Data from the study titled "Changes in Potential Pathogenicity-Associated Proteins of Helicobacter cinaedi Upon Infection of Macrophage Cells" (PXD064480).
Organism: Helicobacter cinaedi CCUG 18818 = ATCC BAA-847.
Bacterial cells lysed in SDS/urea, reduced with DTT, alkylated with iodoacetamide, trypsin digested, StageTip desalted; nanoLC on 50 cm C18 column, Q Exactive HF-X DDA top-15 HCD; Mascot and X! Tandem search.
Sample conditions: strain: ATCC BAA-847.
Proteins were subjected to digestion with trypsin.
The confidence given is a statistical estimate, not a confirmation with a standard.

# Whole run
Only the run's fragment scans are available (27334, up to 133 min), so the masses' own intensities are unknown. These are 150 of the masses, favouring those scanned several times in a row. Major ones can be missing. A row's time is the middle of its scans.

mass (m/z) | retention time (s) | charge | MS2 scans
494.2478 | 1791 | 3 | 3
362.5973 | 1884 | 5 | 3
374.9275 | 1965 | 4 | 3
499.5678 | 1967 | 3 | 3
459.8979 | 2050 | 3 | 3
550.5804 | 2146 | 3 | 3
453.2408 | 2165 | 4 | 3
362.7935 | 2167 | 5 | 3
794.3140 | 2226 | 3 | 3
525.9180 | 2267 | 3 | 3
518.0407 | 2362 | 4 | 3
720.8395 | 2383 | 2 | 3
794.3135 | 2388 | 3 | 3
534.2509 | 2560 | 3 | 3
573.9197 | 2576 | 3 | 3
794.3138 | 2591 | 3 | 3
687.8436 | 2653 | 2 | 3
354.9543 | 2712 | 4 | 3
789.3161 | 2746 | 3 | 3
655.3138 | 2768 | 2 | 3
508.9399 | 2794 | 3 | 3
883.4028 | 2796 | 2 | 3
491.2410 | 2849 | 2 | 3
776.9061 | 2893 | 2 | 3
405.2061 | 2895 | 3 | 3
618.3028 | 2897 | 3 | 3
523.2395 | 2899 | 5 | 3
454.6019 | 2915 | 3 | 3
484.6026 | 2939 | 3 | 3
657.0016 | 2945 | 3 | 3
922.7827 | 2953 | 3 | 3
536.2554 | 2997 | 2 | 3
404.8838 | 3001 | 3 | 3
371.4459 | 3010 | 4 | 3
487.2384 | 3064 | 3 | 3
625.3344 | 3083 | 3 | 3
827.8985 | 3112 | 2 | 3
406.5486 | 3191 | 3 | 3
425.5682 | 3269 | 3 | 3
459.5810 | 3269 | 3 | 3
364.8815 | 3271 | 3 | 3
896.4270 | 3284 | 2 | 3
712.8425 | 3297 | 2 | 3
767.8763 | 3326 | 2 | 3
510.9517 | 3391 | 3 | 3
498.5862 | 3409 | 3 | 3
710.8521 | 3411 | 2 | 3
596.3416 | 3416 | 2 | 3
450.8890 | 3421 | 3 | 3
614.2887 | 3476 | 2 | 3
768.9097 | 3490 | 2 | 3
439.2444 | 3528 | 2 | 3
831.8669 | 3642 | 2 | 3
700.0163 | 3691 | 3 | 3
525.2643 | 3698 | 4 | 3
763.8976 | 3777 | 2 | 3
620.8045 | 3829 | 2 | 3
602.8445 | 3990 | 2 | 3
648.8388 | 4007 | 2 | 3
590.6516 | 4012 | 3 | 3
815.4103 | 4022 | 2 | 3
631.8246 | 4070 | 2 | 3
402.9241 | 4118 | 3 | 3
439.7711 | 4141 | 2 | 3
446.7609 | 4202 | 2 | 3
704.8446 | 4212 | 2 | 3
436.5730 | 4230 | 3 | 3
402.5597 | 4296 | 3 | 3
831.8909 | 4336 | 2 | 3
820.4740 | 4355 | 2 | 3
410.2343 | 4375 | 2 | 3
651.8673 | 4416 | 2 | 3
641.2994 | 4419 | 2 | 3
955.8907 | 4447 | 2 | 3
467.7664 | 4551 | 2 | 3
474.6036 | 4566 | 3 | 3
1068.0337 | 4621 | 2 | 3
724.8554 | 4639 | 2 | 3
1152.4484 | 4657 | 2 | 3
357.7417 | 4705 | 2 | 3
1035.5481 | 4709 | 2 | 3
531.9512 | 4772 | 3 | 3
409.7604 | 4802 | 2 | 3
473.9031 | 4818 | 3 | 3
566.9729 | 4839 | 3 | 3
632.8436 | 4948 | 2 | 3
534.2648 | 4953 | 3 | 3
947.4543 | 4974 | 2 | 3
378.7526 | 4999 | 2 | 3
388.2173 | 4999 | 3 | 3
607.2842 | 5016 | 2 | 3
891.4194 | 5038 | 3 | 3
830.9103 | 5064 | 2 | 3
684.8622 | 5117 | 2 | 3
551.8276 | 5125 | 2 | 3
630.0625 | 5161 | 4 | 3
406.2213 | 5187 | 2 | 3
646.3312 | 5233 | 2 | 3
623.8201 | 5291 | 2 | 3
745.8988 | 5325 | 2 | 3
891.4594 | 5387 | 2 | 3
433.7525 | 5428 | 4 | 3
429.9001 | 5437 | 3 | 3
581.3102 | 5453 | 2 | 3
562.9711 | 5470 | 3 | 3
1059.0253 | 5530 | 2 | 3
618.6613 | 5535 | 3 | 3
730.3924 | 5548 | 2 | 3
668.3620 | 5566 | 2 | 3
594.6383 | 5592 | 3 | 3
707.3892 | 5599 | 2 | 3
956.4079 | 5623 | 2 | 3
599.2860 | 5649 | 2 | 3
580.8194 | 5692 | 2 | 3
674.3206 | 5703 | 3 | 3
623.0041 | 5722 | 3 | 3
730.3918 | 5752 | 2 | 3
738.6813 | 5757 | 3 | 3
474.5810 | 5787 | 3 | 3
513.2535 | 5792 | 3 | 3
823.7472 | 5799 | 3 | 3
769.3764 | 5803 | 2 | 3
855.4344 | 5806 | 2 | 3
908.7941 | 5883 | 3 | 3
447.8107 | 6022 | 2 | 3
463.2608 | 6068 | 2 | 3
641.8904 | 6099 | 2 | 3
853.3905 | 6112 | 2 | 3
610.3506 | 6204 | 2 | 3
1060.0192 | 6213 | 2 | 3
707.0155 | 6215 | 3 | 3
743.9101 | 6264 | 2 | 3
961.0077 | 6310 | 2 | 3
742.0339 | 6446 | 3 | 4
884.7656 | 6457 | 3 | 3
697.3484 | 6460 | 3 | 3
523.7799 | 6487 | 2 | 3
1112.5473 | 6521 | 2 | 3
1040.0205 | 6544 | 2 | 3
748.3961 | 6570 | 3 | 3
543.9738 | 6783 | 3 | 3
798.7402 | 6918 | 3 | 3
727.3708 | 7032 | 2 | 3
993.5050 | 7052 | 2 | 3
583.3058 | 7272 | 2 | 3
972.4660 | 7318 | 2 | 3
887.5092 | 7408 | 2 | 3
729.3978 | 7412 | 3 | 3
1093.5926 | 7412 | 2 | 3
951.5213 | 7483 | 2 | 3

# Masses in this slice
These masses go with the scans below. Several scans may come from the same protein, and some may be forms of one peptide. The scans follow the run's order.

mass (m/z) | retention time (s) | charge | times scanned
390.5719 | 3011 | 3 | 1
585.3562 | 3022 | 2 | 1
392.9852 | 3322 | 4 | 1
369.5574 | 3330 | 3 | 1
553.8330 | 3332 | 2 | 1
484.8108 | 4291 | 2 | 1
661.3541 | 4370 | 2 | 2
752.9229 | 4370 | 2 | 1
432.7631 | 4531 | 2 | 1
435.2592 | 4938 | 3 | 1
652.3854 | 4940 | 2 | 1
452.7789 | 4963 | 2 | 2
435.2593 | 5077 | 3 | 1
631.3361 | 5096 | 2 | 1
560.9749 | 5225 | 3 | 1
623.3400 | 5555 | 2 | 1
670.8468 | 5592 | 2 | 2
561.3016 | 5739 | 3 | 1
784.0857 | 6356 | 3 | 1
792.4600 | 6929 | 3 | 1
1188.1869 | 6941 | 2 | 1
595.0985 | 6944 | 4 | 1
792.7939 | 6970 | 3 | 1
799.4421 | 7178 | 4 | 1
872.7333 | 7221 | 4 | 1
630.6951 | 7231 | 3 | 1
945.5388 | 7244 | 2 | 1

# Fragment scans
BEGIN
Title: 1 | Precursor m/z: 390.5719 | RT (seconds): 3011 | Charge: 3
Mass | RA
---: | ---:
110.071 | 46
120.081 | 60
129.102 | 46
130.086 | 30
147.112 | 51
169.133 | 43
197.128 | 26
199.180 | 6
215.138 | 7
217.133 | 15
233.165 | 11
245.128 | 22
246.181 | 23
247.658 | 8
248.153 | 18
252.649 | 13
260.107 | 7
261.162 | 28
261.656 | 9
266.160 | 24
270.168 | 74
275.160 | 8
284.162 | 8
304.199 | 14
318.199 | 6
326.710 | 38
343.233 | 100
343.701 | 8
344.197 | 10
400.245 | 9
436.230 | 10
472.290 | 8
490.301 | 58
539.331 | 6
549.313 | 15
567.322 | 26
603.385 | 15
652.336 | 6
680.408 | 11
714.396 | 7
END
Peak labels: 110.07 immonium H, 120.08 immonium F, 129.10 y1-H2O, 130.09 y1-NH3, 147.11 y1, 169.13 internal PV-CO, 197.13 internal PV, 215.14 internal TL, 217.13 internal FP-CO, 245.13 internal FP, 246.18 y2, 248.15 b2-H2O, 266.16 b2, 275.16 b5-H2O++, 284.16 b5++, 343.23 y3, 344.20 internal FPV, 436.23 b4-H2O, 472.29 y4-H2O, 490.30 y4, 539.33 a5, 549.31 b5-H2O, 567.32 b5, 603.39 y5, 680.41 b6
Ranking:
1. HKSTLIFPVK	99%

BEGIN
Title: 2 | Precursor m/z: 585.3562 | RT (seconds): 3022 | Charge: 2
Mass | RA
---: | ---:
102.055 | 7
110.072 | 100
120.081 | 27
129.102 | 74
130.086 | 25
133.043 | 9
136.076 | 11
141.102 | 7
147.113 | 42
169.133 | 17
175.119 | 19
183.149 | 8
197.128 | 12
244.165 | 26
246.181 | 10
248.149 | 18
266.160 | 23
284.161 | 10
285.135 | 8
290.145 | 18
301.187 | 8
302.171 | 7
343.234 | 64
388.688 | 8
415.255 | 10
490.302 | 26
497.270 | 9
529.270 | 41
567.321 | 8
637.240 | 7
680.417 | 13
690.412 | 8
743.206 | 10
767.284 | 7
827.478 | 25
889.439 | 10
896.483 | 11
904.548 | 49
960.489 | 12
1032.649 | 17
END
Same neutral mass as scan 1, at another charge and at about the same time. Shared peaks include that scan's b2, b5, b6, y1, y2, y3 and y4.
Peak labels: 110.07 immonium H, 120.08 immonium F, 129.10 y1-H2O, 130.09 y1-NH3, 147.11 y1, 169.13 internal PV-CO, 197.13 internal PV, 246.18 y2, 248.15 b2-H2O, 266.16 b2, 284.16 internal STL-H2O, 302.17 internal STL, 343.23 y3, 415.26 internal STLI, 490.30 y4, 567.32 b5, 680.42 b6, 827.48 b7, 904.55 y8, 1032.65 y9
Ranking:
1. HKSTLIFPVK	99%

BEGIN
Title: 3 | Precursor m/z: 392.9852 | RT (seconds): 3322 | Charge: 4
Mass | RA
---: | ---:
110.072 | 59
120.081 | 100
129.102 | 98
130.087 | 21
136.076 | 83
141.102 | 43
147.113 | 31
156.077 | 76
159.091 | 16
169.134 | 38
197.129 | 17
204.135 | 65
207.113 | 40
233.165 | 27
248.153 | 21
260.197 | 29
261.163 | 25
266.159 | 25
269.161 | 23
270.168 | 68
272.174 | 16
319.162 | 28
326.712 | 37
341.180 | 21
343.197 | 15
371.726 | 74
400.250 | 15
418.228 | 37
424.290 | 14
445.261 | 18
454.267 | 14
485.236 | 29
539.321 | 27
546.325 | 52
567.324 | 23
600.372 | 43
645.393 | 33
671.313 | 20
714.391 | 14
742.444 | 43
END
Compared with scan 2, the neutral mass is about 399.21 Da heavier. Recurring here: scan 2's b2, b5 and y1. Moved by the same mass: scan 2's y2 to 645.39 (y6 here), y3 to 742.44 (y7 here).
Peak labels: 110.07 immonium H, 120.08 immonium F, 129.10 y1-H2O, 130.09 y1-NH3, 147.11 y1, 169.13 internal PV-CO, 197.13 internal PV, 204.14 y2, 248.15 y7+++, 266.16 b2, 319.16 y3, 343.20 internal KVD, 371.73 y7++, 418.23 y4, 424.29 internal PVKV, 445.26 y8++, 539.32 internal PVKVD, 546.33 y5, 567.32 b5, 645.39 y6, 742.44 y7
Ranking:
1. HKSTLIFPVKVDGK	99%

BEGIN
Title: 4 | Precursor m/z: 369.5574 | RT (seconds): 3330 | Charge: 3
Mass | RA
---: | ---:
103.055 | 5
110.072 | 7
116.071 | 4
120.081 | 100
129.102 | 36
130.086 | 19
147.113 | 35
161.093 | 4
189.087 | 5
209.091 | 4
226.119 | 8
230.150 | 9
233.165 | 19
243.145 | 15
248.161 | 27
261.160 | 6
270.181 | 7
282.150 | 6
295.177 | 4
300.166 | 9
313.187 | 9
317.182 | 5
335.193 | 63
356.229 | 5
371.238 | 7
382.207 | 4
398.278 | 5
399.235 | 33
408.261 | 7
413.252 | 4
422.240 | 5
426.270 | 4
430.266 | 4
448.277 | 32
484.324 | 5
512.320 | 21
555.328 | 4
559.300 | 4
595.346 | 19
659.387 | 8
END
Peak labels: 116.07 y2-NH3++, 120.08 immonium F, 129.10 y1-H2O, 130.09 y1-NH3, 147.11 y1, 161.09 internal ST-CO, 189.09 internal ST, 226.12 b2-NH3, 230.15 y2-H2O, 233.17 internal LF-CO, 243.15 b2, 248.16 y2, 261.16 internal LF, 270.18 internal GVL, 300.17 b3, 317.18 y3-H2O, 335.19 y3, 371.24 a4, 382.21 b4-NH3, 398.28 internal KGVL, 399.24 b4, 430.27 y4-H2O, 448.28 y4, 484.32 a5, 512.32 b5, 595.35 y5, 659.39 b6
Ranking:
1. NKGVLFISTK	99%

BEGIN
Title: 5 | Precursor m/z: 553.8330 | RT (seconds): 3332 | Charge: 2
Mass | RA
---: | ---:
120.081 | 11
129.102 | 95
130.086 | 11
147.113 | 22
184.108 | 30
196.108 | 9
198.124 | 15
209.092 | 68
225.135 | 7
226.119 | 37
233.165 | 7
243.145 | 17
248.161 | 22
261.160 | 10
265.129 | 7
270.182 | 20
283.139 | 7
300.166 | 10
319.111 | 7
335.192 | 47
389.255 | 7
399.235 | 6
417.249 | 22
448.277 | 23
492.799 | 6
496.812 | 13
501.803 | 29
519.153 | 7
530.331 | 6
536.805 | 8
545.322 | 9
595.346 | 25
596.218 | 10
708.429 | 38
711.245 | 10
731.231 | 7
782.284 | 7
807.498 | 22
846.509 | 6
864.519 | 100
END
The same neutral mass as scan 4, at another charge and at about the same time. The peaks in common include scan 4's b2, b3, b4, y1, y2, y3, y4 and y5.
Peak labels: 120.08 immonium F, 129.10 y1-H2O, 130.09 y1-NH3, 147.11 y1, 225.14 b2-H2O, 226.12 b2-NH3, 233.17 internal LF-CO, 243.15 b2, 248.16 y2, 261.16 internal LF, 270.18 internal GVL, 283.14 b3-NH3, 300.17 b3, 335.19 y3, 399.24 b4, 417.25 internal GVLF, 448.28 y4, 496.81 y9++, 545.32 p-NH3++, 595.35 y5, 708.43 y6, 807.50 y7, 846.51 y8-H2O, 864.52 y8
Ranking:
1. NKGVLFISTK	99%

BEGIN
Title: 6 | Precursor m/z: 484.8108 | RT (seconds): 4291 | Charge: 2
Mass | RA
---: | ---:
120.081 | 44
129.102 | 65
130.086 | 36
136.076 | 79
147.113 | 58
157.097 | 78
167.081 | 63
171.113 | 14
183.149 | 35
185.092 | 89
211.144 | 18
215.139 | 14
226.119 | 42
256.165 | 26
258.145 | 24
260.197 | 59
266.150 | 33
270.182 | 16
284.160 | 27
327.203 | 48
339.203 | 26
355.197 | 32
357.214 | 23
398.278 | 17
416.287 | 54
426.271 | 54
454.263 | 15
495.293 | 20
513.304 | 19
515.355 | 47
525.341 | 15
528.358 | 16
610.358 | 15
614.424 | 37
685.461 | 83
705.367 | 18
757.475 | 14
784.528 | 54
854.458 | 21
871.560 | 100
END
Peak labels: 129.10 y1-H2O, 130.09 y1-NH3, 147.11 y1, 157.10 a2, 167.08 b2-H2O, 171.11 internal VA, 185.09 b2, 256.17 a3, 258.15 internal SVA, 260.20 y2, 266.15 b3-H2O, 270.18 internal VAV, 284.16 b3, 327.20 a4, 355.20 b4, 357.21 internal SVAV, 398.28 y4-H2O, 416.29 y4, 426.27 a5, 454.26 b5, 515.36 y5, 610.36 b7, 614.42 y6, 685.46 y7, 784.53 y8, 871.56 y9
Ranking:
1. PSVAVVGVIK	99%

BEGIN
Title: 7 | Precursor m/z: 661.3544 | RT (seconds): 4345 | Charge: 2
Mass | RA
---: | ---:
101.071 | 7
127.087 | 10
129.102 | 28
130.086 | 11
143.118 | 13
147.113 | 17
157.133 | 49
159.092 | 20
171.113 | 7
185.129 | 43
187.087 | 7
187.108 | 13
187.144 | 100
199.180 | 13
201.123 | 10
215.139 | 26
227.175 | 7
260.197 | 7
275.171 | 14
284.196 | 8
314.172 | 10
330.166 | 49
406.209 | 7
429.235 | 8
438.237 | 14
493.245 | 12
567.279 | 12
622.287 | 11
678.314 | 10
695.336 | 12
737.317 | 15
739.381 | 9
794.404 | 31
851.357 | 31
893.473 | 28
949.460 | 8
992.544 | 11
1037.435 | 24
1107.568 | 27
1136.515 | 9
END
Peak labels: 101.07 immonium Q, 129.10 y1-H2O, 130.09 y1-NH3, 147.11 y1, 187.14 a2, 215.14 b2, 275.17 y2, 314.17 internal DVV, 330.17 b3, 429.24 b4, 438.24 y3, 567.28 y4, 678.31 y5-NH3, 695.34 y5, 794.40 y6, 893.47 y7, 992.54 y8, 1107.57 y9
Ranking:
1. TLDVVVQEYQK	99%
Likely interfering peptide: AIVWNDESMGAK [z=2] - 185.13 b2, 284.20 b3, 406.21 y4, 493.25 y5, 622.29 y6, 737.32 y7, 851.36 y8, 1037.44 y9

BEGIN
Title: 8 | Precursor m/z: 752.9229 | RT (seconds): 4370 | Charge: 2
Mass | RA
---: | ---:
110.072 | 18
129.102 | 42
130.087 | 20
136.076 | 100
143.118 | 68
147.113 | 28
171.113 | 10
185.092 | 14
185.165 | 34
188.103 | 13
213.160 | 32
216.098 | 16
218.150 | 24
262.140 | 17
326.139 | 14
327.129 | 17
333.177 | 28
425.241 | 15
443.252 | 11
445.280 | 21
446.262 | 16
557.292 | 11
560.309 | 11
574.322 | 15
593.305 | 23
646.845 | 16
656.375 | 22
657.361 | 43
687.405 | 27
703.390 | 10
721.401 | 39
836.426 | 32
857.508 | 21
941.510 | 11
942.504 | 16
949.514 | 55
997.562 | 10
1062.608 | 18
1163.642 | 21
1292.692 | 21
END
Peak labels: 136.08 immonium Y, 185.17 a2, 213.16 b2, 425.24 b4-H2O, 443.25 b4, 593.31 y5, 646.85 y11++, 657.36 b12-NH3++, 703.39 y12++, 721.40 y6, 836.43 y7, 949.51 y8, 1062.61 y9, 1163.64 y10, 1292.69 y11
Ranking:
1. VLETIIDKGYTPR	99%
Likely interfering peptide: NTNDGM[Oxidation]GIIQIADK [z=2] - 147.11 y1, 216.10 b2, 262.14 y2, 333.18 y3, 446.26 y4, 574.32 y5, 687.41 y6, 857.51 y8

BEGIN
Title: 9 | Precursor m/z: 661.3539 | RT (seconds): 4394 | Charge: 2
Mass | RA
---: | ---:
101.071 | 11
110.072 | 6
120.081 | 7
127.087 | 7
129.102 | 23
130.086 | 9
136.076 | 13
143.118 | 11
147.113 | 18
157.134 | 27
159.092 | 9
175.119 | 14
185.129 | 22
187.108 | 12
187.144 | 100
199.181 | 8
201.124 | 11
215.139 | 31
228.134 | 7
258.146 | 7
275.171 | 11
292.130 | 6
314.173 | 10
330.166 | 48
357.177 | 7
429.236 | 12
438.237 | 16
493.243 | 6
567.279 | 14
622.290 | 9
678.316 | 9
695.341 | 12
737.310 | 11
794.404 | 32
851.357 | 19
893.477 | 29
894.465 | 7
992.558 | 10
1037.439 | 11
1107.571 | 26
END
Same precursor as scan 7. Recurring here: scan 7's y2, y3, y4, y5, y6, y7, y8 and y9.
Peak labels: 101.07 immonium Q, 129.10 y1-H2O, 130.09 y1-NH3, 136.08 immonium Y, 147.11 y1, 187.14 a2, 215.14 b2, 228.13 internal VQ, 258.15 y2-NH3, 275.17 y2, 292.13 internal YQ, 314.17 internal DVV, 330.17 b3, 357.18 internal VQE, 429.24 b4, 438.24 y3, 567.28 y4, 678.32 y5-NH3, 695.34 y5, 794.40 y6, 893.48 y7, 992.56 y8, 1107.57 y9
Ranking:
1. TLDVVVQEYQK	99%

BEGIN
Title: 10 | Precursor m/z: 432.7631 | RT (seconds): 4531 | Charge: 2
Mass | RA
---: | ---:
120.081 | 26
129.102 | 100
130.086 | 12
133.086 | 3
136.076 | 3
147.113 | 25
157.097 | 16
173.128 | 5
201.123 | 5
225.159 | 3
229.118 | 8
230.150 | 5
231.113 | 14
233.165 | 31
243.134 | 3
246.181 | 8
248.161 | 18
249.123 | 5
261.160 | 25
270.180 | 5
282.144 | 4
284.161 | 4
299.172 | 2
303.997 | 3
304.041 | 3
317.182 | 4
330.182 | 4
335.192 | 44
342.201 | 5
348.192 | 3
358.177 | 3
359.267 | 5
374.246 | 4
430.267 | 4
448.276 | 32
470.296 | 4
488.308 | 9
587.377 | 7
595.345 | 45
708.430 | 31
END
Against scan 4, this peptide measures about 242.14 Da lighter. Recurring here: that scan's y1, y2, y3, y4 and y5. Shifted by that mass: that scan's b4 to 157.10 (b2 here), b5 to 270.18 (b3 here).
Peak labels: 120.08 immonium F, 129.10 a2, 130.09 y1-NH3, 147.11 y1, 157.10 b2, 173.13 internal IS-CO, 201.12 internal IS, 230.15 y2-H2O, 233.17 internal LF-CO, 248.16 y2, 261.16 internal LF, 270.18 b3, 317.18 y3-H2O, 330.18 internal FIS-H2O, 335.19 y3, 348.19 internal FIS, 374.25 internal LFI, 430.27 y4-H2O, 448.28 y4, 595.35 y5, 708.43 y6
Ranking:
1. GVLFISTK	99%

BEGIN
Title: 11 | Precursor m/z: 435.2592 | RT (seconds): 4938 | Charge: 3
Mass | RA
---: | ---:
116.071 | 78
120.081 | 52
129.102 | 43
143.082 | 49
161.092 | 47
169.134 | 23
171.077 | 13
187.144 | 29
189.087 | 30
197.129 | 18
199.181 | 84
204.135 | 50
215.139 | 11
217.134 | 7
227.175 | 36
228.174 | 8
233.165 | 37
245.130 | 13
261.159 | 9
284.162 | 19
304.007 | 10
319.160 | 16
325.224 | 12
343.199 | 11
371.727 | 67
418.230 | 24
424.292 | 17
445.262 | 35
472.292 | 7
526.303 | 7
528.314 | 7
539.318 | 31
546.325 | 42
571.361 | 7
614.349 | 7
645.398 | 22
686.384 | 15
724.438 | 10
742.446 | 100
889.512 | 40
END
Relative to scan 3, this peptide measures about 265.16 Da lighter. The peaks in common include that scan's y2, y3, y4, y5, y6, y7, y7++ and y8++.
Peak labels: 120.08 immonium F, 129.10 y1-H2O, 161.09 a2, 169.13 internal PV-CO, 171.08 b2-H2O, 187.14 internal TL-CO, 189.09 b2, 197.13 internal PV, 199.18 internal LI-CO, 204.14 y2, 215.14 internal TL, 217.13 internal FP-CO, 227.18 internal LI, 233.17 internal IF-CO, 245.13 internal FP, 261.16 internal IF, 284.16 b3-H2O, 319.16 y3, 325.22 internal PVK, 343.20 internal KVD, 371.73 y7++, 418.23 y4, 424.29 internal PVKV, 445.26 y8++, 472.29 internal FPVK, 528.31 y5-H2O, 539.32 internal PVKVD, 546.33 y5, 645.40 y6, 724.44 y7-H2O, 742.45 y7, 889.51 y8
Ranking:
1. STLIFPVKVDGK	99%

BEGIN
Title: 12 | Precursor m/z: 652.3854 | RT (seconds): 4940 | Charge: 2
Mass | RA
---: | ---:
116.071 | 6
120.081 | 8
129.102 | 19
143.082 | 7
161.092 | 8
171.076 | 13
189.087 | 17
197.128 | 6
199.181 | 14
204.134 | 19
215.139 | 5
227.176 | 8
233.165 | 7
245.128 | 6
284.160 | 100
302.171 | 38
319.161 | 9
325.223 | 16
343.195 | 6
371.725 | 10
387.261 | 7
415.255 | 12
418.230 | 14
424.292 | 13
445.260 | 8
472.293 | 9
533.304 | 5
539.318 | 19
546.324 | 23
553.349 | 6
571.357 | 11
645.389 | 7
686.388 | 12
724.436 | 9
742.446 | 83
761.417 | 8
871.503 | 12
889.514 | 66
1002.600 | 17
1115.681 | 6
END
Same neutral mass as scan 11, at another charge and at about the same time. Shared peaks include scan 11's y3, y4, y5, y6, y7, y7++, y8 and y8++.
Peak labels: 120.08 immonium F, 129.10 y1-H2O, 161.09 a2, 171.08 b2-H2O, 189.09 b2, 197.13 internal PV, 199.18 internal LI-CO, 204.13 y2, 215.14 internal TL, 227.18 internal LI, 245.13 internal FP, 284.16 b3-H2O, 302.17 b3, 319.16 y3, 325.22 internal PVK, 343.20 internal KVD, 371.73 y7++, 387.26 a4, 415.26 b4, 418.23 y4, 424.29 internal PVKV, 445.26 y8++, 472.29 internal FPVK, 539.32 internal PVKVD, 546.32 y5, 645.39 y6, 724.44 y7-H2O, 742.45 y7, 871.50 y8-H2O, 889.51 y8, 1002.60 y9, 1115.68 y10
Ranking:
1. STLIFPVKVDGK	99%

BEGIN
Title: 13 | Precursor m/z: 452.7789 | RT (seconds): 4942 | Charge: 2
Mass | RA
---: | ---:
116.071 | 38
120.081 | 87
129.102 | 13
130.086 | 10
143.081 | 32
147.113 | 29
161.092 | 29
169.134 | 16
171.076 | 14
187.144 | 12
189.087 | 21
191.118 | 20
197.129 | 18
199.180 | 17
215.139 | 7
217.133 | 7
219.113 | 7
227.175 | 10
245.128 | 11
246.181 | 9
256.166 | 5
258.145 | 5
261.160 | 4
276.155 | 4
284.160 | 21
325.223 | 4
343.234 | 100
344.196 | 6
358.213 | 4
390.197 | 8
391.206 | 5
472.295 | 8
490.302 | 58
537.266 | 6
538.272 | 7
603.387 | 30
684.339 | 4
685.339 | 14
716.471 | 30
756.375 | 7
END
Relative to scan 1, the neutral mass is about 265.15 Da lighter. Recurring here: that scan's y1, y2, y3, y4 and y5.
Peak labels: 120.08 immonium F, 129.10 y1-H2O, 130.09 y1-NH3, 147.11 y1, 161.09 a2, 169.13 internal PV-CO, 171.08 b2-H2O, 187.14 internal TL-CO, 189.09 b2, 197.13 internal PV, 199.18 internal LI-CO, 215.14 internal TL, 217.13 internal FP-CO, 227.18 internal LI, 245.13 internal FP, 246.18 y2, 261.16 internal IF, 284.16 b3-H2O, 325.22 y3-H2O, 343.23 y3, 344.20 internal FPV, 358.21 internal IFP, 472.30 y4-H2O, 490.30 y4, 603.39 y5, 716.47 y6
Ranking:
1. STLIFPVK	99%

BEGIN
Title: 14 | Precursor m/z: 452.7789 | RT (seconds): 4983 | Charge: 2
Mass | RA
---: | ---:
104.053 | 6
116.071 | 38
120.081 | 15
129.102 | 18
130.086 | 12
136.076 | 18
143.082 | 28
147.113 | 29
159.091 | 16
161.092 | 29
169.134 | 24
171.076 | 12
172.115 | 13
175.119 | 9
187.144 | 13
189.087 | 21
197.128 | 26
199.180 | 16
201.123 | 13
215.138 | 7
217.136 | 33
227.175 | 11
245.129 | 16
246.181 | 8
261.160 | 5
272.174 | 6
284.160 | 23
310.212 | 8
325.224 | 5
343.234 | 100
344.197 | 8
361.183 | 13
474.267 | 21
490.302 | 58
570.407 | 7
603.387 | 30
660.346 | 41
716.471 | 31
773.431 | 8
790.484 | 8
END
Same precursor as scan 13. Recurring here: that scan's b2, y1, y2, y3, y4, y5 and y6.
Peak labels: 120.08 immonium F, 129.10 y1-H2O, 130.09 y1-NH3, 147.11 y1, 161.09 a2, 169.13 internal PV-CO, 171.08 b2-H2O, 187.14 internal TL-CO, 189.09 b2, 197.13 internal PV, 199.18 internal LI-CO, 215.14 internal TL, 227.18 internal LI, 245.13 internal FP, 246.18 y2, 261.16 internal IF, 284.16 b3-H2O, 325.22 y3-H2O, 343.23 y3, 344.20 internal FPV, 490.30 y4, 603.39 y5, 716.47 y6
Ranking:
1. STLIFPVK	99%

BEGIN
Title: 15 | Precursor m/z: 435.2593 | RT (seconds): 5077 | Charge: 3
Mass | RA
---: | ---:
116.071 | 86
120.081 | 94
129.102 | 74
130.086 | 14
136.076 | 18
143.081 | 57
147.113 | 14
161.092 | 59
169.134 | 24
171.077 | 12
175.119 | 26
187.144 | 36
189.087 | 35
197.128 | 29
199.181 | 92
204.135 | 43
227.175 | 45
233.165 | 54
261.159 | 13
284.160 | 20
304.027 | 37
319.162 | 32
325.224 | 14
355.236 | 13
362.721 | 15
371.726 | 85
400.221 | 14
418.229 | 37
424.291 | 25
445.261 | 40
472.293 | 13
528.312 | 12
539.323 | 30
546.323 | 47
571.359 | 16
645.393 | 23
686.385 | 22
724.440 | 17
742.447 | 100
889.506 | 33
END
Same neutral mass as scan 12, in a different charge state, but 2 min later. The peaks in common include scan 12's y3, y4, y5, y6, y7, y7++, y8 and y8++.
Peak labels: 120.08 immonium F, 129.10 y1-H2O, 130.09 y1-NH3, 147.11 y1, 161.09 a2, 169.13 internal PV-CO, 171.08 b2-H2O, 189.09 b2, 197.13 internal PV, 199.18 internal LI-CO, 204.14 y2, 227.18 internal LI, 233.17 internal IF-CO, 261.16 internal IF, 284.16 b3-H2O, 319.16 y3, 325.22 internal PVK, 362.72 y7-H2O++, 371.73 y7++, 400.22 y4-H2O, 418.23 y4, 424.29 internal PVKV, 445.26 y8++, 472.29 internal FPVK, 528.31 y5-H2O, 546.32 y5, 645.39 y6, 724.44 y7-H2O, 742.45 y7, 889.51 y8
Ranking:
1. STLIFPVKVDGK	99%

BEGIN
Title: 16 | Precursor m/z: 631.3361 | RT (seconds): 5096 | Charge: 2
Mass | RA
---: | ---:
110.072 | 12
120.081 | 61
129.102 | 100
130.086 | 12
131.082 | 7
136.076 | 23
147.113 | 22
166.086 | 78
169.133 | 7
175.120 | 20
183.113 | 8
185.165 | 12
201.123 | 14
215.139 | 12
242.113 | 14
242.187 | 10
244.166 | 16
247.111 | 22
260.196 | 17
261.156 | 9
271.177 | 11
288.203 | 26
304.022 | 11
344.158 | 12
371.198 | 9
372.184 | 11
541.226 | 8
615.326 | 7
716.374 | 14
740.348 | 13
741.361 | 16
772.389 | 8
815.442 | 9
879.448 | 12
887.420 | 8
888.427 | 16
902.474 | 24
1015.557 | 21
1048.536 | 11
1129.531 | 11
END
Peak labels: 129.10 y1-H2O, 130.09 y1-NH3, 147.11 y1, 183.11 b2-CH4SO, 244.17 y2, 247.11 b2, 615.33 y5, 716.37 y6, 815.44 y7, 902.47 y8, 1015.56 y9
Ranking:
1. VM[Oxidation]LSVTWNAPK	99%

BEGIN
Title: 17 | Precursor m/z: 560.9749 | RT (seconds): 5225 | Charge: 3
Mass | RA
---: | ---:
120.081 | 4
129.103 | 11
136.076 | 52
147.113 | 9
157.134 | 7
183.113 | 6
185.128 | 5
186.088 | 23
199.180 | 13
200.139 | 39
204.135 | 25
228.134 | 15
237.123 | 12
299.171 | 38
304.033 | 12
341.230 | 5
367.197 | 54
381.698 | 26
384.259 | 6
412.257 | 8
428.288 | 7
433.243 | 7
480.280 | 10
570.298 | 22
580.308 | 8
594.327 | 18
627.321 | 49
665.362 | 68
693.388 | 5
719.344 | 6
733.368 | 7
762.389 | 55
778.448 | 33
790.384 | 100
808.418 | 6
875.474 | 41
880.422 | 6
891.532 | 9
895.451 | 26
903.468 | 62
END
Peak labels: 129.10 y1-H2O, 136.08 immonium Y, 147.11 y1, 157.13 a2, 185.13 b2, 186.09 internal AN, 200.14 internal NI-CO, 204.14 y2, 228.13 internal NI, 299.17 internal IAN, 341.23 b3, 367.20 y3, 412.26 internal LIAN, 480.28 y4, 570.30 b5, 594.33 y5, 627.32 b6, 665.36 y6, 762.39 a7, 778.45 y7, 790.38 b7, 875.47 a8, 891.53 y8, 903.47 b8
Ranking:
1. ALRNDGYLIANIYGK	99%

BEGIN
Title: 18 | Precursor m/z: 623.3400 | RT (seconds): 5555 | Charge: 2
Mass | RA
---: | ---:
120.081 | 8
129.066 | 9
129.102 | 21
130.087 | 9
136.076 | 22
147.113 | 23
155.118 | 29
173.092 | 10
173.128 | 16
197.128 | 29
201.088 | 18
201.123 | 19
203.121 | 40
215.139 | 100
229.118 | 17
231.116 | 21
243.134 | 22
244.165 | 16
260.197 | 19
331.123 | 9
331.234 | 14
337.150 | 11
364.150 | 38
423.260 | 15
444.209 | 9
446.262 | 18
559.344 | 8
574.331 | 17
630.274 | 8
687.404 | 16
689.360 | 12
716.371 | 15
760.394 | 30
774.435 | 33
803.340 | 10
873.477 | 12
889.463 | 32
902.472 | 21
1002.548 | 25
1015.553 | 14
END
Peak labels: 129.10 y1-H2O, 130.09 y1-NH3, 147.11 y1, 215.14 a2, 243.13 b2, 260.20 y2, 331.12 internal DSGA, 331.23 y3, 446.26 y4, 559.34 y5, 687.40 y7, 774.44 y8, 889.46 y9, 1002.55 y10
Ranking:
1. EILDSGAIDALK picked at isotope +1	90%
2. VMLSVTWNAPK	5%
More than one peptide fits the precursor and some of the fragments.

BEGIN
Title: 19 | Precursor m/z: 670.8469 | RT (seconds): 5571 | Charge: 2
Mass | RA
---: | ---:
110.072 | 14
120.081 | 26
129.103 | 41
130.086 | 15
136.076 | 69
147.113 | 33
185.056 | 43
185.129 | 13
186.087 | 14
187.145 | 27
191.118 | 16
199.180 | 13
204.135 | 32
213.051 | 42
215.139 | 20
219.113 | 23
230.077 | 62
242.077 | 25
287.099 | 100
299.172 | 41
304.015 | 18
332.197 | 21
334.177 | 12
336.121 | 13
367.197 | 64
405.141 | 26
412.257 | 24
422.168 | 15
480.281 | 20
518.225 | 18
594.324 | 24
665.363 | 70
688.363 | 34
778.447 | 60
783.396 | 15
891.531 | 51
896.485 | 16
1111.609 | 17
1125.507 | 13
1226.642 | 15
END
Against scan 17, this peptide measures about 340.22 Da lighter. Shared peaks include that scan's y1, y2, y3, y4, y5, y6, y7 and y8. Shifted by that mass: that scan's b5 to 230.08 (b2 here), b6 to 287.10 (b3 here).
Peak labels: 129.10 y1-H2O, 130.09 y1-NH3, 136.08 immonium Y, 147.11 y1, 185.13 internal IA, 186.09 internal AN, 204.14 y2, 213.05 b2-NH3, 230.08 b2, 287.10 b3, 299.17 internal IAN, 334.18 internal GYL, 336.12 internal DGY, 367.20 y3, 412.26 internal LIAN, 480.28 y4, 594.32 y5, 665.36 y6, 778.45 y7, 891.53 y8, 1111.61 y10, 1226.64 y11
Ranking:
1. NDGYLIANIYGK	99%

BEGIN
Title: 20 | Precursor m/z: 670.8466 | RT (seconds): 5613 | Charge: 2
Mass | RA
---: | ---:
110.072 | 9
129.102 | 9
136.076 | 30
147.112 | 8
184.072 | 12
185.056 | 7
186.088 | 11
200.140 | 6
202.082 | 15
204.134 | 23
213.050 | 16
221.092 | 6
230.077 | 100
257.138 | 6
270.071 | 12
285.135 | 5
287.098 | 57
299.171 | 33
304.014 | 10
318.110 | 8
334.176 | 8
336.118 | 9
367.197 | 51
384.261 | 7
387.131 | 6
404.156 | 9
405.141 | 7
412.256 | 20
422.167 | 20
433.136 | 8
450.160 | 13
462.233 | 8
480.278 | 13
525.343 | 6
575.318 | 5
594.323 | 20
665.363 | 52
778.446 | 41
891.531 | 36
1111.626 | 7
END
Same precursor as scan 19. The peaks in common include that scan's y2, y3, y4, y5, y6, y7, y8 and y10.
Peak labels: 129.10 y1-H2O, 136.08 immonium Y, 147.11 y1, 186.09 internal AN, 202.08 a2, 204.13 y2, 213.05 b2-NH3, 221.09 internal GY, 230.08 b2, 270.07 b3-NH3, 287.10 b3, 299.17 internal IAN, 334.18 internal GYL, 336.12 internal DGY, 367.20 y3, 412.26 internal LIAN, 422.17 a4, 433.14 b4-NH3, 450.16 b4, 462.23 internal ANIY, 480.28 y4, 594.32 y5, 665.36 y6, 778.45 y7, 891.53 y8, 1111.63 y10
Ranking:
1. NDGYLIANIYGK	99%

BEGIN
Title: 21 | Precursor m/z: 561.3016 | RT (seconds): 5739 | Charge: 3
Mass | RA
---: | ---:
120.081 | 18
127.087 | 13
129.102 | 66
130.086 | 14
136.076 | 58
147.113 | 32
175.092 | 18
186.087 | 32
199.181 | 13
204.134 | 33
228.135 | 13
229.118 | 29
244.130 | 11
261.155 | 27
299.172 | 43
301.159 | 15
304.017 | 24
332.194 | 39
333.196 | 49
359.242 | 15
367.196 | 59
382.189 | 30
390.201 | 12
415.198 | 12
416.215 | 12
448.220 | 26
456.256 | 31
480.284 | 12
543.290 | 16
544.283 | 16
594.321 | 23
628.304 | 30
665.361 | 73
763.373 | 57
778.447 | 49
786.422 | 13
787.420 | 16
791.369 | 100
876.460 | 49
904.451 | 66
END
Relative to scan 17, the neutral mass is about 0.98 Da heavier. Shared peaks include scan 17's y1, y2, y3, y4, y5, y6 and y7. Moved by the same mass: scan 17's b6 to 628.30, b7 to 791.37, b8 to 904.45.
Peak labels: 129.10 y1-H2O, 130.09 y1-NH3, 136.08 immonium Y, 147.11 y1, 186.09 internal AN, 204.13 y2, 228.14 internal NI, 299.17 internal IAN, 367.20 y3, 448.22 internal NIYG, 456.26 b4, 480.28 y4, 594.32 y5, 628.30 b6, 665.36 y6, 763.37 a7, 778.45 y7, 791.37 b7, 876.46 a8, 904.45 b8
Ranking:
1. ALRN[Deamidated]DGYLIANIYGK	95%

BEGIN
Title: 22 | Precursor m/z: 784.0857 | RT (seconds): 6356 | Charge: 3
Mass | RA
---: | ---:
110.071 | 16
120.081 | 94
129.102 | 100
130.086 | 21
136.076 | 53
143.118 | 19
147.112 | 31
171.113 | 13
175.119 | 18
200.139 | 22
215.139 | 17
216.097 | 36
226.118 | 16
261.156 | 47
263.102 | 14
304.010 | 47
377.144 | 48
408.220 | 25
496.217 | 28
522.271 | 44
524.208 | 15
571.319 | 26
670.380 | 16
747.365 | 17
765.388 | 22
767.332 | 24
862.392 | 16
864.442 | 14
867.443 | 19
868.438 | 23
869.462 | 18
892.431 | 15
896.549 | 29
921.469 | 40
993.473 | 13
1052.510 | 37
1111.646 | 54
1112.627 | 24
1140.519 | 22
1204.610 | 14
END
Peak labels: 110.07 immonium H, 120.08 immonium F, 129.10 y1-H2O, 130.09 y1-NH3, 136.08 immonium Y, 147.11 y1, 571.32 y5, 670.38 y6, 892.43 b8, 896.55 y8, 993.47 b9, 1111.65 y10, 1140.52 b10
Ranking:
1. IKNDNSGYTFVSQILVHSSIK	90%

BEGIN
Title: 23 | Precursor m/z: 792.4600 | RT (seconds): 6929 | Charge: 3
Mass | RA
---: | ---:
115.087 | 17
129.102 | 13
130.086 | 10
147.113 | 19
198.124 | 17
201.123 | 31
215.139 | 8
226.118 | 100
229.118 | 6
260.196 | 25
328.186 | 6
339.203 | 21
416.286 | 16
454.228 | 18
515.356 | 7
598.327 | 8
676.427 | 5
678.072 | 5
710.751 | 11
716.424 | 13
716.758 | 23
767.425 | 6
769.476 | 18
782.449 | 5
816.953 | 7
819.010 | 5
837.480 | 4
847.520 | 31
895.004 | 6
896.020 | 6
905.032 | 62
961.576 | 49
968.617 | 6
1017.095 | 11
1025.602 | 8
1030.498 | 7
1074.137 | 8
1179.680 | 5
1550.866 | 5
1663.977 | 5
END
Relative to scan 6, this peptide measures about 1406.75 Da heavier. Shared peaks include that scan's y1, y2, y4 and y5.
Peak labels: 129.10 y1-H2O, 130.09 y1-NH3, 147.11 y1, 198.12 internal PQ-CO, 201.12 a2, 226.12 internal PQ, 229.12 b2, 260.20 y2, 339.20 internal LPQ, 416.29 y4, 454.23 b4, 515.36 y5, 676.43 y13++, 716.42 y21+++, 716.76 y21+++ 13C, 769.48 y15++, 819.01 y16++, 847.52 y17++, 896.02 y18-H2O++, 905.03 y18++, 961.58 y19++, 968.62 y10, 1017.10 y20-NH3++, 1025.60 y20++, 1074.14 y21++
Ranking:
1. DLPQLDGVSVLNRPSVAVVGVIK	99%

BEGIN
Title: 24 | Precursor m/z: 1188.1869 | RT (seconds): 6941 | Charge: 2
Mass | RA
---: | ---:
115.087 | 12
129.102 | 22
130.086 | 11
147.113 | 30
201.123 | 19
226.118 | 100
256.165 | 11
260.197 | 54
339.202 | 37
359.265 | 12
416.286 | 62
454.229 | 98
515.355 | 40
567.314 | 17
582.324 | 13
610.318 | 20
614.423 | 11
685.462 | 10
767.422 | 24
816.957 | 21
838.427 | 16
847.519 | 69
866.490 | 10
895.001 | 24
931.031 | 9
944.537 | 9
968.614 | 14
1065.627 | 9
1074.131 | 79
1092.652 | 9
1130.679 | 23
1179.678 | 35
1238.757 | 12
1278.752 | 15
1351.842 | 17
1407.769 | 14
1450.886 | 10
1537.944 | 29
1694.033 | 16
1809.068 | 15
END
Same neutral mass as scan 23, in a different charge state and at about the same time. Recurring here: that scan's b4, y1, y2, y4, y5, y10, y17++ and y21++.
Peak labels: 129.10 y1-H2O, 130.09 y1-NH3, 147.11 y1, 201.12 a2, 226.12 internal PQ, 256.17 internal VVG, 260.20 y2, 339.20 internal LPQ, 359.27 y3, 416.29 y4, 454.23 b4, 515.36 y5, 567.31 b5, 610.32 internal PQLDGV, 614.42 y6, 685.46 y7, 838.43 b8, 847.52 y17++, 968.61 y10, 1065.63 y21-NH3++, 1074.13 y21++, 1130.68 y22++, 1179.68 p-NH3++, 1238.76 y12, 1351.84 y13, 1407.77 b13, 1537.94 y15, 1694.03 y17, 1809.07 y18
Ranking:
1. DLPQLDGVSVLNRPSVAVVGVIK	99%

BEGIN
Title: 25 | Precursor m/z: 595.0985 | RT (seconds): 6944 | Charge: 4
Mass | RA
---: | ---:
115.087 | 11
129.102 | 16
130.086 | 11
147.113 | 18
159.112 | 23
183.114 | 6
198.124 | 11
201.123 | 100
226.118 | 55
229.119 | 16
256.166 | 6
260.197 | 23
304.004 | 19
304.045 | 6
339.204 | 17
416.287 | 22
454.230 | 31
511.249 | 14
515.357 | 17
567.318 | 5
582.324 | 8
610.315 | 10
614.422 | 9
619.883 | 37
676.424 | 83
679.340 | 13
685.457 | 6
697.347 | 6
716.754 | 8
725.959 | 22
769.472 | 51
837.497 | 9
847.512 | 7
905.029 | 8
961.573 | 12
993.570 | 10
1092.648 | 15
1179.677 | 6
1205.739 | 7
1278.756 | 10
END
Peak labels: 129.10 y1-H2O, 130.09 y1-NH3, 147.11 y1, 198.12 internal PQ-CO, 201.12 a2, 226.12 internal PQ, 229.12 b2, 256.17 internal VVG, 260.20 y2, 339.20 internal LPQ, 416.29 y4, 454.23 b4, 511.25 internal PQLDG, 515.36 y5, 567.32 b5, 610.32 internal PQLDGV, 614.42 y6, 619.88 y12++, 676.42 y13++, 685.46 y7, 725.96 y14++, 769.47 y15++, 847.51 y17++, 905.03 y18++, 961.57 y19++
Ranking:
1. DLPQLDGVSVLNRPSVAVVGVIK picked at isotope +2	99%

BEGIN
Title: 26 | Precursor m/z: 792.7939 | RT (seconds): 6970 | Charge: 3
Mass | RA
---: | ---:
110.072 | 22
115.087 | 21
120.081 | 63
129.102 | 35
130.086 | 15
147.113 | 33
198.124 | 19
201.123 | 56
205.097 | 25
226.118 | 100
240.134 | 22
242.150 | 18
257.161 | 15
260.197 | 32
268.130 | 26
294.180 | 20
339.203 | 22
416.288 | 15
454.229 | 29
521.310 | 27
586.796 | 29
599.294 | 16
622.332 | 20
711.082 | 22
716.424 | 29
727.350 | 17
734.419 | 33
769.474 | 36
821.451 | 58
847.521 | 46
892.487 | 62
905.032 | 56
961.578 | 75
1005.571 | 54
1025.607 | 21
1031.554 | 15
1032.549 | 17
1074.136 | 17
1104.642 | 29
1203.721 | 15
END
Peak labels: 129.10 y1-H2O, 130.09 y1-NH3, 147.11 y1, 201.12 a2, 260.20 y2, 339.20 internal LPQ, 416.29 y4, 454.23 b4, 716.42 y21+++, 769.47 y15++, 847.52 y17++, 905.03 y18++, 961.58 y19++, 1025.61 y20++, 1074.14 y21++
Ranking:
1. DLPQLDGVSVLNRPSVAVVGVIK picked at isotope +1	90%

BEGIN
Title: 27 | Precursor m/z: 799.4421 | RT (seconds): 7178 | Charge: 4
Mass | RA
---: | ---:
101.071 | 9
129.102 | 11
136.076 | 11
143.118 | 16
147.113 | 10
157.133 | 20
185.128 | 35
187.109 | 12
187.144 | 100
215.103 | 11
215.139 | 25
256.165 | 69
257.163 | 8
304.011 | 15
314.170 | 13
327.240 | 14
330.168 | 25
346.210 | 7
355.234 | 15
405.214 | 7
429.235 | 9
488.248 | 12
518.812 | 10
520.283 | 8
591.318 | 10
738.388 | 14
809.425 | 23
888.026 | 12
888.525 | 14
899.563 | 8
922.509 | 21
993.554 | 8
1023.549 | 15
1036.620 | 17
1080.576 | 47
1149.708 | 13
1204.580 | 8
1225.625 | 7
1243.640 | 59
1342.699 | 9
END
Peak labels: 101.07 immonium Q, 129.10 y1-H2O, 136.08 immonium Y, 147.11 y1, 187.14 a2, 215.14 b2, 257.16 y2-H2O, 314.17 internal DVV, 330.17 b3, 346.21 y3, 429.24 b4, 518.81 y9++, 888.53 y16++, 899.56 y8, 922.51 y24+++, 1036.62 y9, 1149.71 y10
Ranking:
1. TLDVVVQEYQKDPVTN[Deamidated]TIIHVDLLLAQK picked at isotope +1	55%
2. TLDVVVQEYQKDPVTNTIIHVDLLLAQK picked at isotope +2	10%
3. TLDVVVQ[Deamidated]EYQKDPVTNTIIHVDLLLAQK picked at isotope +1	10%
4. TLDVVVQEYQ[Deamidated]KDPVTNTIIHVDLLLAQK picked at isotope +1	10%
Deamidation and a 13C precursor both add about 1 Da.

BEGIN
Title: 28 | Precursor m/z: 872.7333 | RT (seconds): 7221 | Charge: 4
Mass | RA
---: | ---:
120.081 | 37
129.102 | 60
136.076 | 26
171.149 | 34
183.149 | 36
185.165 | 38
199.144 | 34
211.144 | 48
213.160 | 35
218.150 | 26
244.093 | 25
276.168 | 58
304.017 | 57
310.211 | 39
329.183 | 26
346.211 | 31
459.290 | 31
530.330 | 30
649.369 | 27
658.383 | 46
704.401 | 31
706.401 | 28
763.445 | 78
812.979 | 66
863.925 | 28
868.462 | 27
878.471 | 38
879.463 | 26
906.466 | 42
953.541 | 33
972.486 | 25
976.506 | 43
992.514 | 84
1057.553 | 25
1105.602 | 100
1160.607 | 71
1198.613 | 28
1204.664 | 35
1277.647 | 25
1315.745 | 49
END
Peak labels: nothing assigned
Ranking: unknown

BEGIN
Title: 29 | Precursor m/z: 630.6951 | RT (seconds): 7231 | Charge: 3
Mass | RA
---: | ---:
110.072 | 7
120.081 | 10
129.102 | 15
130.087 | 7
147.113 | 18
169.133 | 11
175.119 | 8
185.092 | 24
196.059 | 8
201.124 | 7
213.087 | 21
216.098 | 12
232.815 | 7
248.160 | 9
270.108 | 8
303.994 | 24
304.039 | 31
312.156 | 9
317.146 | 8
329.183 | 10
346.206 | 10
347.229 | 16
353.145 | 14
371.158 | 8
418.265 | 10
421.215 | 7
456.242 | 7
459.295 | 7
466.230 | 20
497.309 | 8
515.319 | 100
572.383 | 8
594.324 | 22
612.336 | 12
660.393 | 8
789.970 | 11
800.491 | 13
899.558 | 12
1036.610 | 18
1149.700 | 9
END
Peak labels: 110.07 immonium H, 129.10 y1-H2O, 130.09 y1-NH3, 147.11 y1, 185.09 a2, 213.09 b2, 312.16 b3, 317.15 internal TNT, 329.18 y3-NH3, 346.21 y3, 459.30 y4, 572.38 y5, 789.97 y14++, 800.49 y7, 899.56 y8, 1036.61 y9, 1149.70 y10
Ranking:
1. DPVTNTIIHVDLLLAQK	99%

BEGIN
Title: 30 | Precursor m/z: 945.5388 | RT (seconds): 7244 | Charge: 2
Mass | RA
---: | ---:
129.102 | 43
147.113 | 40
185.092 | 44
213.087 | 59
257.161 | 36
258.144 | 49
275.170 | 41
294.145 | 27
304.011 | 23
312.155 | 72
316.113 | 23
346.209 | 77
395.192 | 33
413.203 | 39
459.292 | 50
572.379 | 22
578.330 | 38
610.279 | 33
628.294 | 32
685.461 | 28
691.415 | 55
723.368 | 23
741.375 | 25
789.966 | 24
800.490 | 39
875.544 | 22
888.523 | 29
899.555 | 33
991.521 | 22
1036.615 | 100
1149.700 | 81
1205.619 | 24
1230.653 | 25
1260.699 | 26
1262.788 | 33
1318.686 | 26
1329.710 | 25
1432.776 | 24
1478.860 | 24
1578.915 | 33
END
The same neutral mass as scan 29, in a different charge state and at about the same time. Shared peaks include that scan's y3, y4, y5, y7, y8, y9, y10 and y14++.
Peak labels: 129.10 y1-H2O, 147.11 y1, 185.09 a2, 213.09 b2, 257.16 y2-H2O, 258.14 y2-NH3, 275.17 y2, 294.15 b3-H2O, 312.16 b3, 346.21 y3, 395.19 b4-H2O, 413.20 b4, 459.29 y4, 572.38 y5, 610.28 b6-H2O, 628.29 b6, 685.46 y6, 723.37 b7-H2O, 741.38 b7, 789.97 y14++, 800.49 y7, 899.56 y8, 991.52 b9, 1036.62 y9, 1149.70 y10, 1205.62 b11, 1262.79 y11, 1578.92 y14
Ranking:
1. DPVTNTIIHVDLLLAQK	99%

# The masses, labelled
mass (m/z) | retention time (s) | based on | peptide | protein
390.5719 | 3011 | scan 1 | HKSTLIFPVK | rplY
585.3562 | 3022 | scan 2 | HKSTLIFPVK | rplY
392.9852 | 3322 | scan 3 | HKSTLIFPVKVDGK | rplY
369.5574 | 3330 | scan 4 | NKGVLFISTK | rplY
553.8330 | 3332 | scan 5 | NKGVLFISTK | rplY
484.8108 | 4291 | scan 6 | PSVAVVGVIK | rplY
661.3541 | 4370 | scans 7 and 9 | TLDVVVQEYQK | rplY
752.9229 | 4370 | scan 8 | VLETIIDKGYTPR | Flavodoxin-like fold domain-containing protein (A0AAI8QH74)
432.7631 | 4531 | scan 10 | GVLFISTK | rplY
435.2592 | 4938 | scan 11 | STLIFPVKVDGK | rplY
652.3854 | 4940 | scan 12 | STLIFPVKVDGK | rplY
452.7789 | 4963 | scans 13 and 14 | STLIFPVK | rplY
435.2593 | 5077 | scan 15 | STLIFPVKVDGK | rplY
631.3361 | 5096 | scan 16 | VM[Oxidation]LSVTWNAPK | Flavodoxin-like fold domain-containing protein (A0AAI8QH74)
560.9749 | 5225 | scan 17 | ALRNDGYLIANIYGK | rplY
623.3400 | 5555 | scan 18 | EILDSGAIDALK picked at isotope +1 | -
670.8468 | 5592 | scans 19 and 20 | NDGYLIANIYGK | rplY
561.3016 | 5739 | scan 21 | ALRN[Deamidated]DGYLIANIYGK | rplY
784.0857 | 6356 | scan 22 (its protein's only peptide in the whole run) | IKNDNSGYTFVSQILVHSSIK | dnaE (rests on one peptide)
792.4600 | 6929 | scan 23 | DLPQLDGVSVLNRPSVAVVGVIK | rplY
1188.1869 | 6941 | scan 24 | DLPQLDGVSVLNRPSVAVVGVIK | rplY
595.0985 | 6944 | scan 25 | DLPQLDGVSVLNRPSVAVVGVIK picked at isotope +2 | rplY
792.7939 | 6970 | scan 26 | DLPQLDGVSVLNRPSVAVVGVIK picked at isotope +1 | rplY
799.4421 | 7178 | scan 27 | TLDVVVQEYQKDPVTN[Deamidated]TIIHVDLLLAQK picked at isotope +1 (uncertain) | rplY
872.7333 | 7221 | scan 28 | unknown | -
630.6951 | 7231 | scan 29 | DPVTNTIIHVDLLLAQK | rplY
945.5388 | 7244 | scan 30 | DPVTNTIIHVDLLLAQK | rplY

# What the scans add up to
- Scans 1, 2, 3, 4, 5, 6, 7, 9, 10, 11, 12, 13, 14, 15, 17, 19, 20, 21, 23, 24, 25, 26, 27, 29 and 30: 13 peptides of Large ribosomal subunit protein bL25 (rplY, A0AAI8MLH2). These scans cover residues 17-31, 51-92, 113-122 and 154-176 of its 178 residues.
- Scans 8 and 16: 2 peptides of Flavodoxin-like fold domain-containing protein (HCBAA847_2201, A0AAI8QH74). These scans cover residues 38-50 and 118-128 of its 193 residues.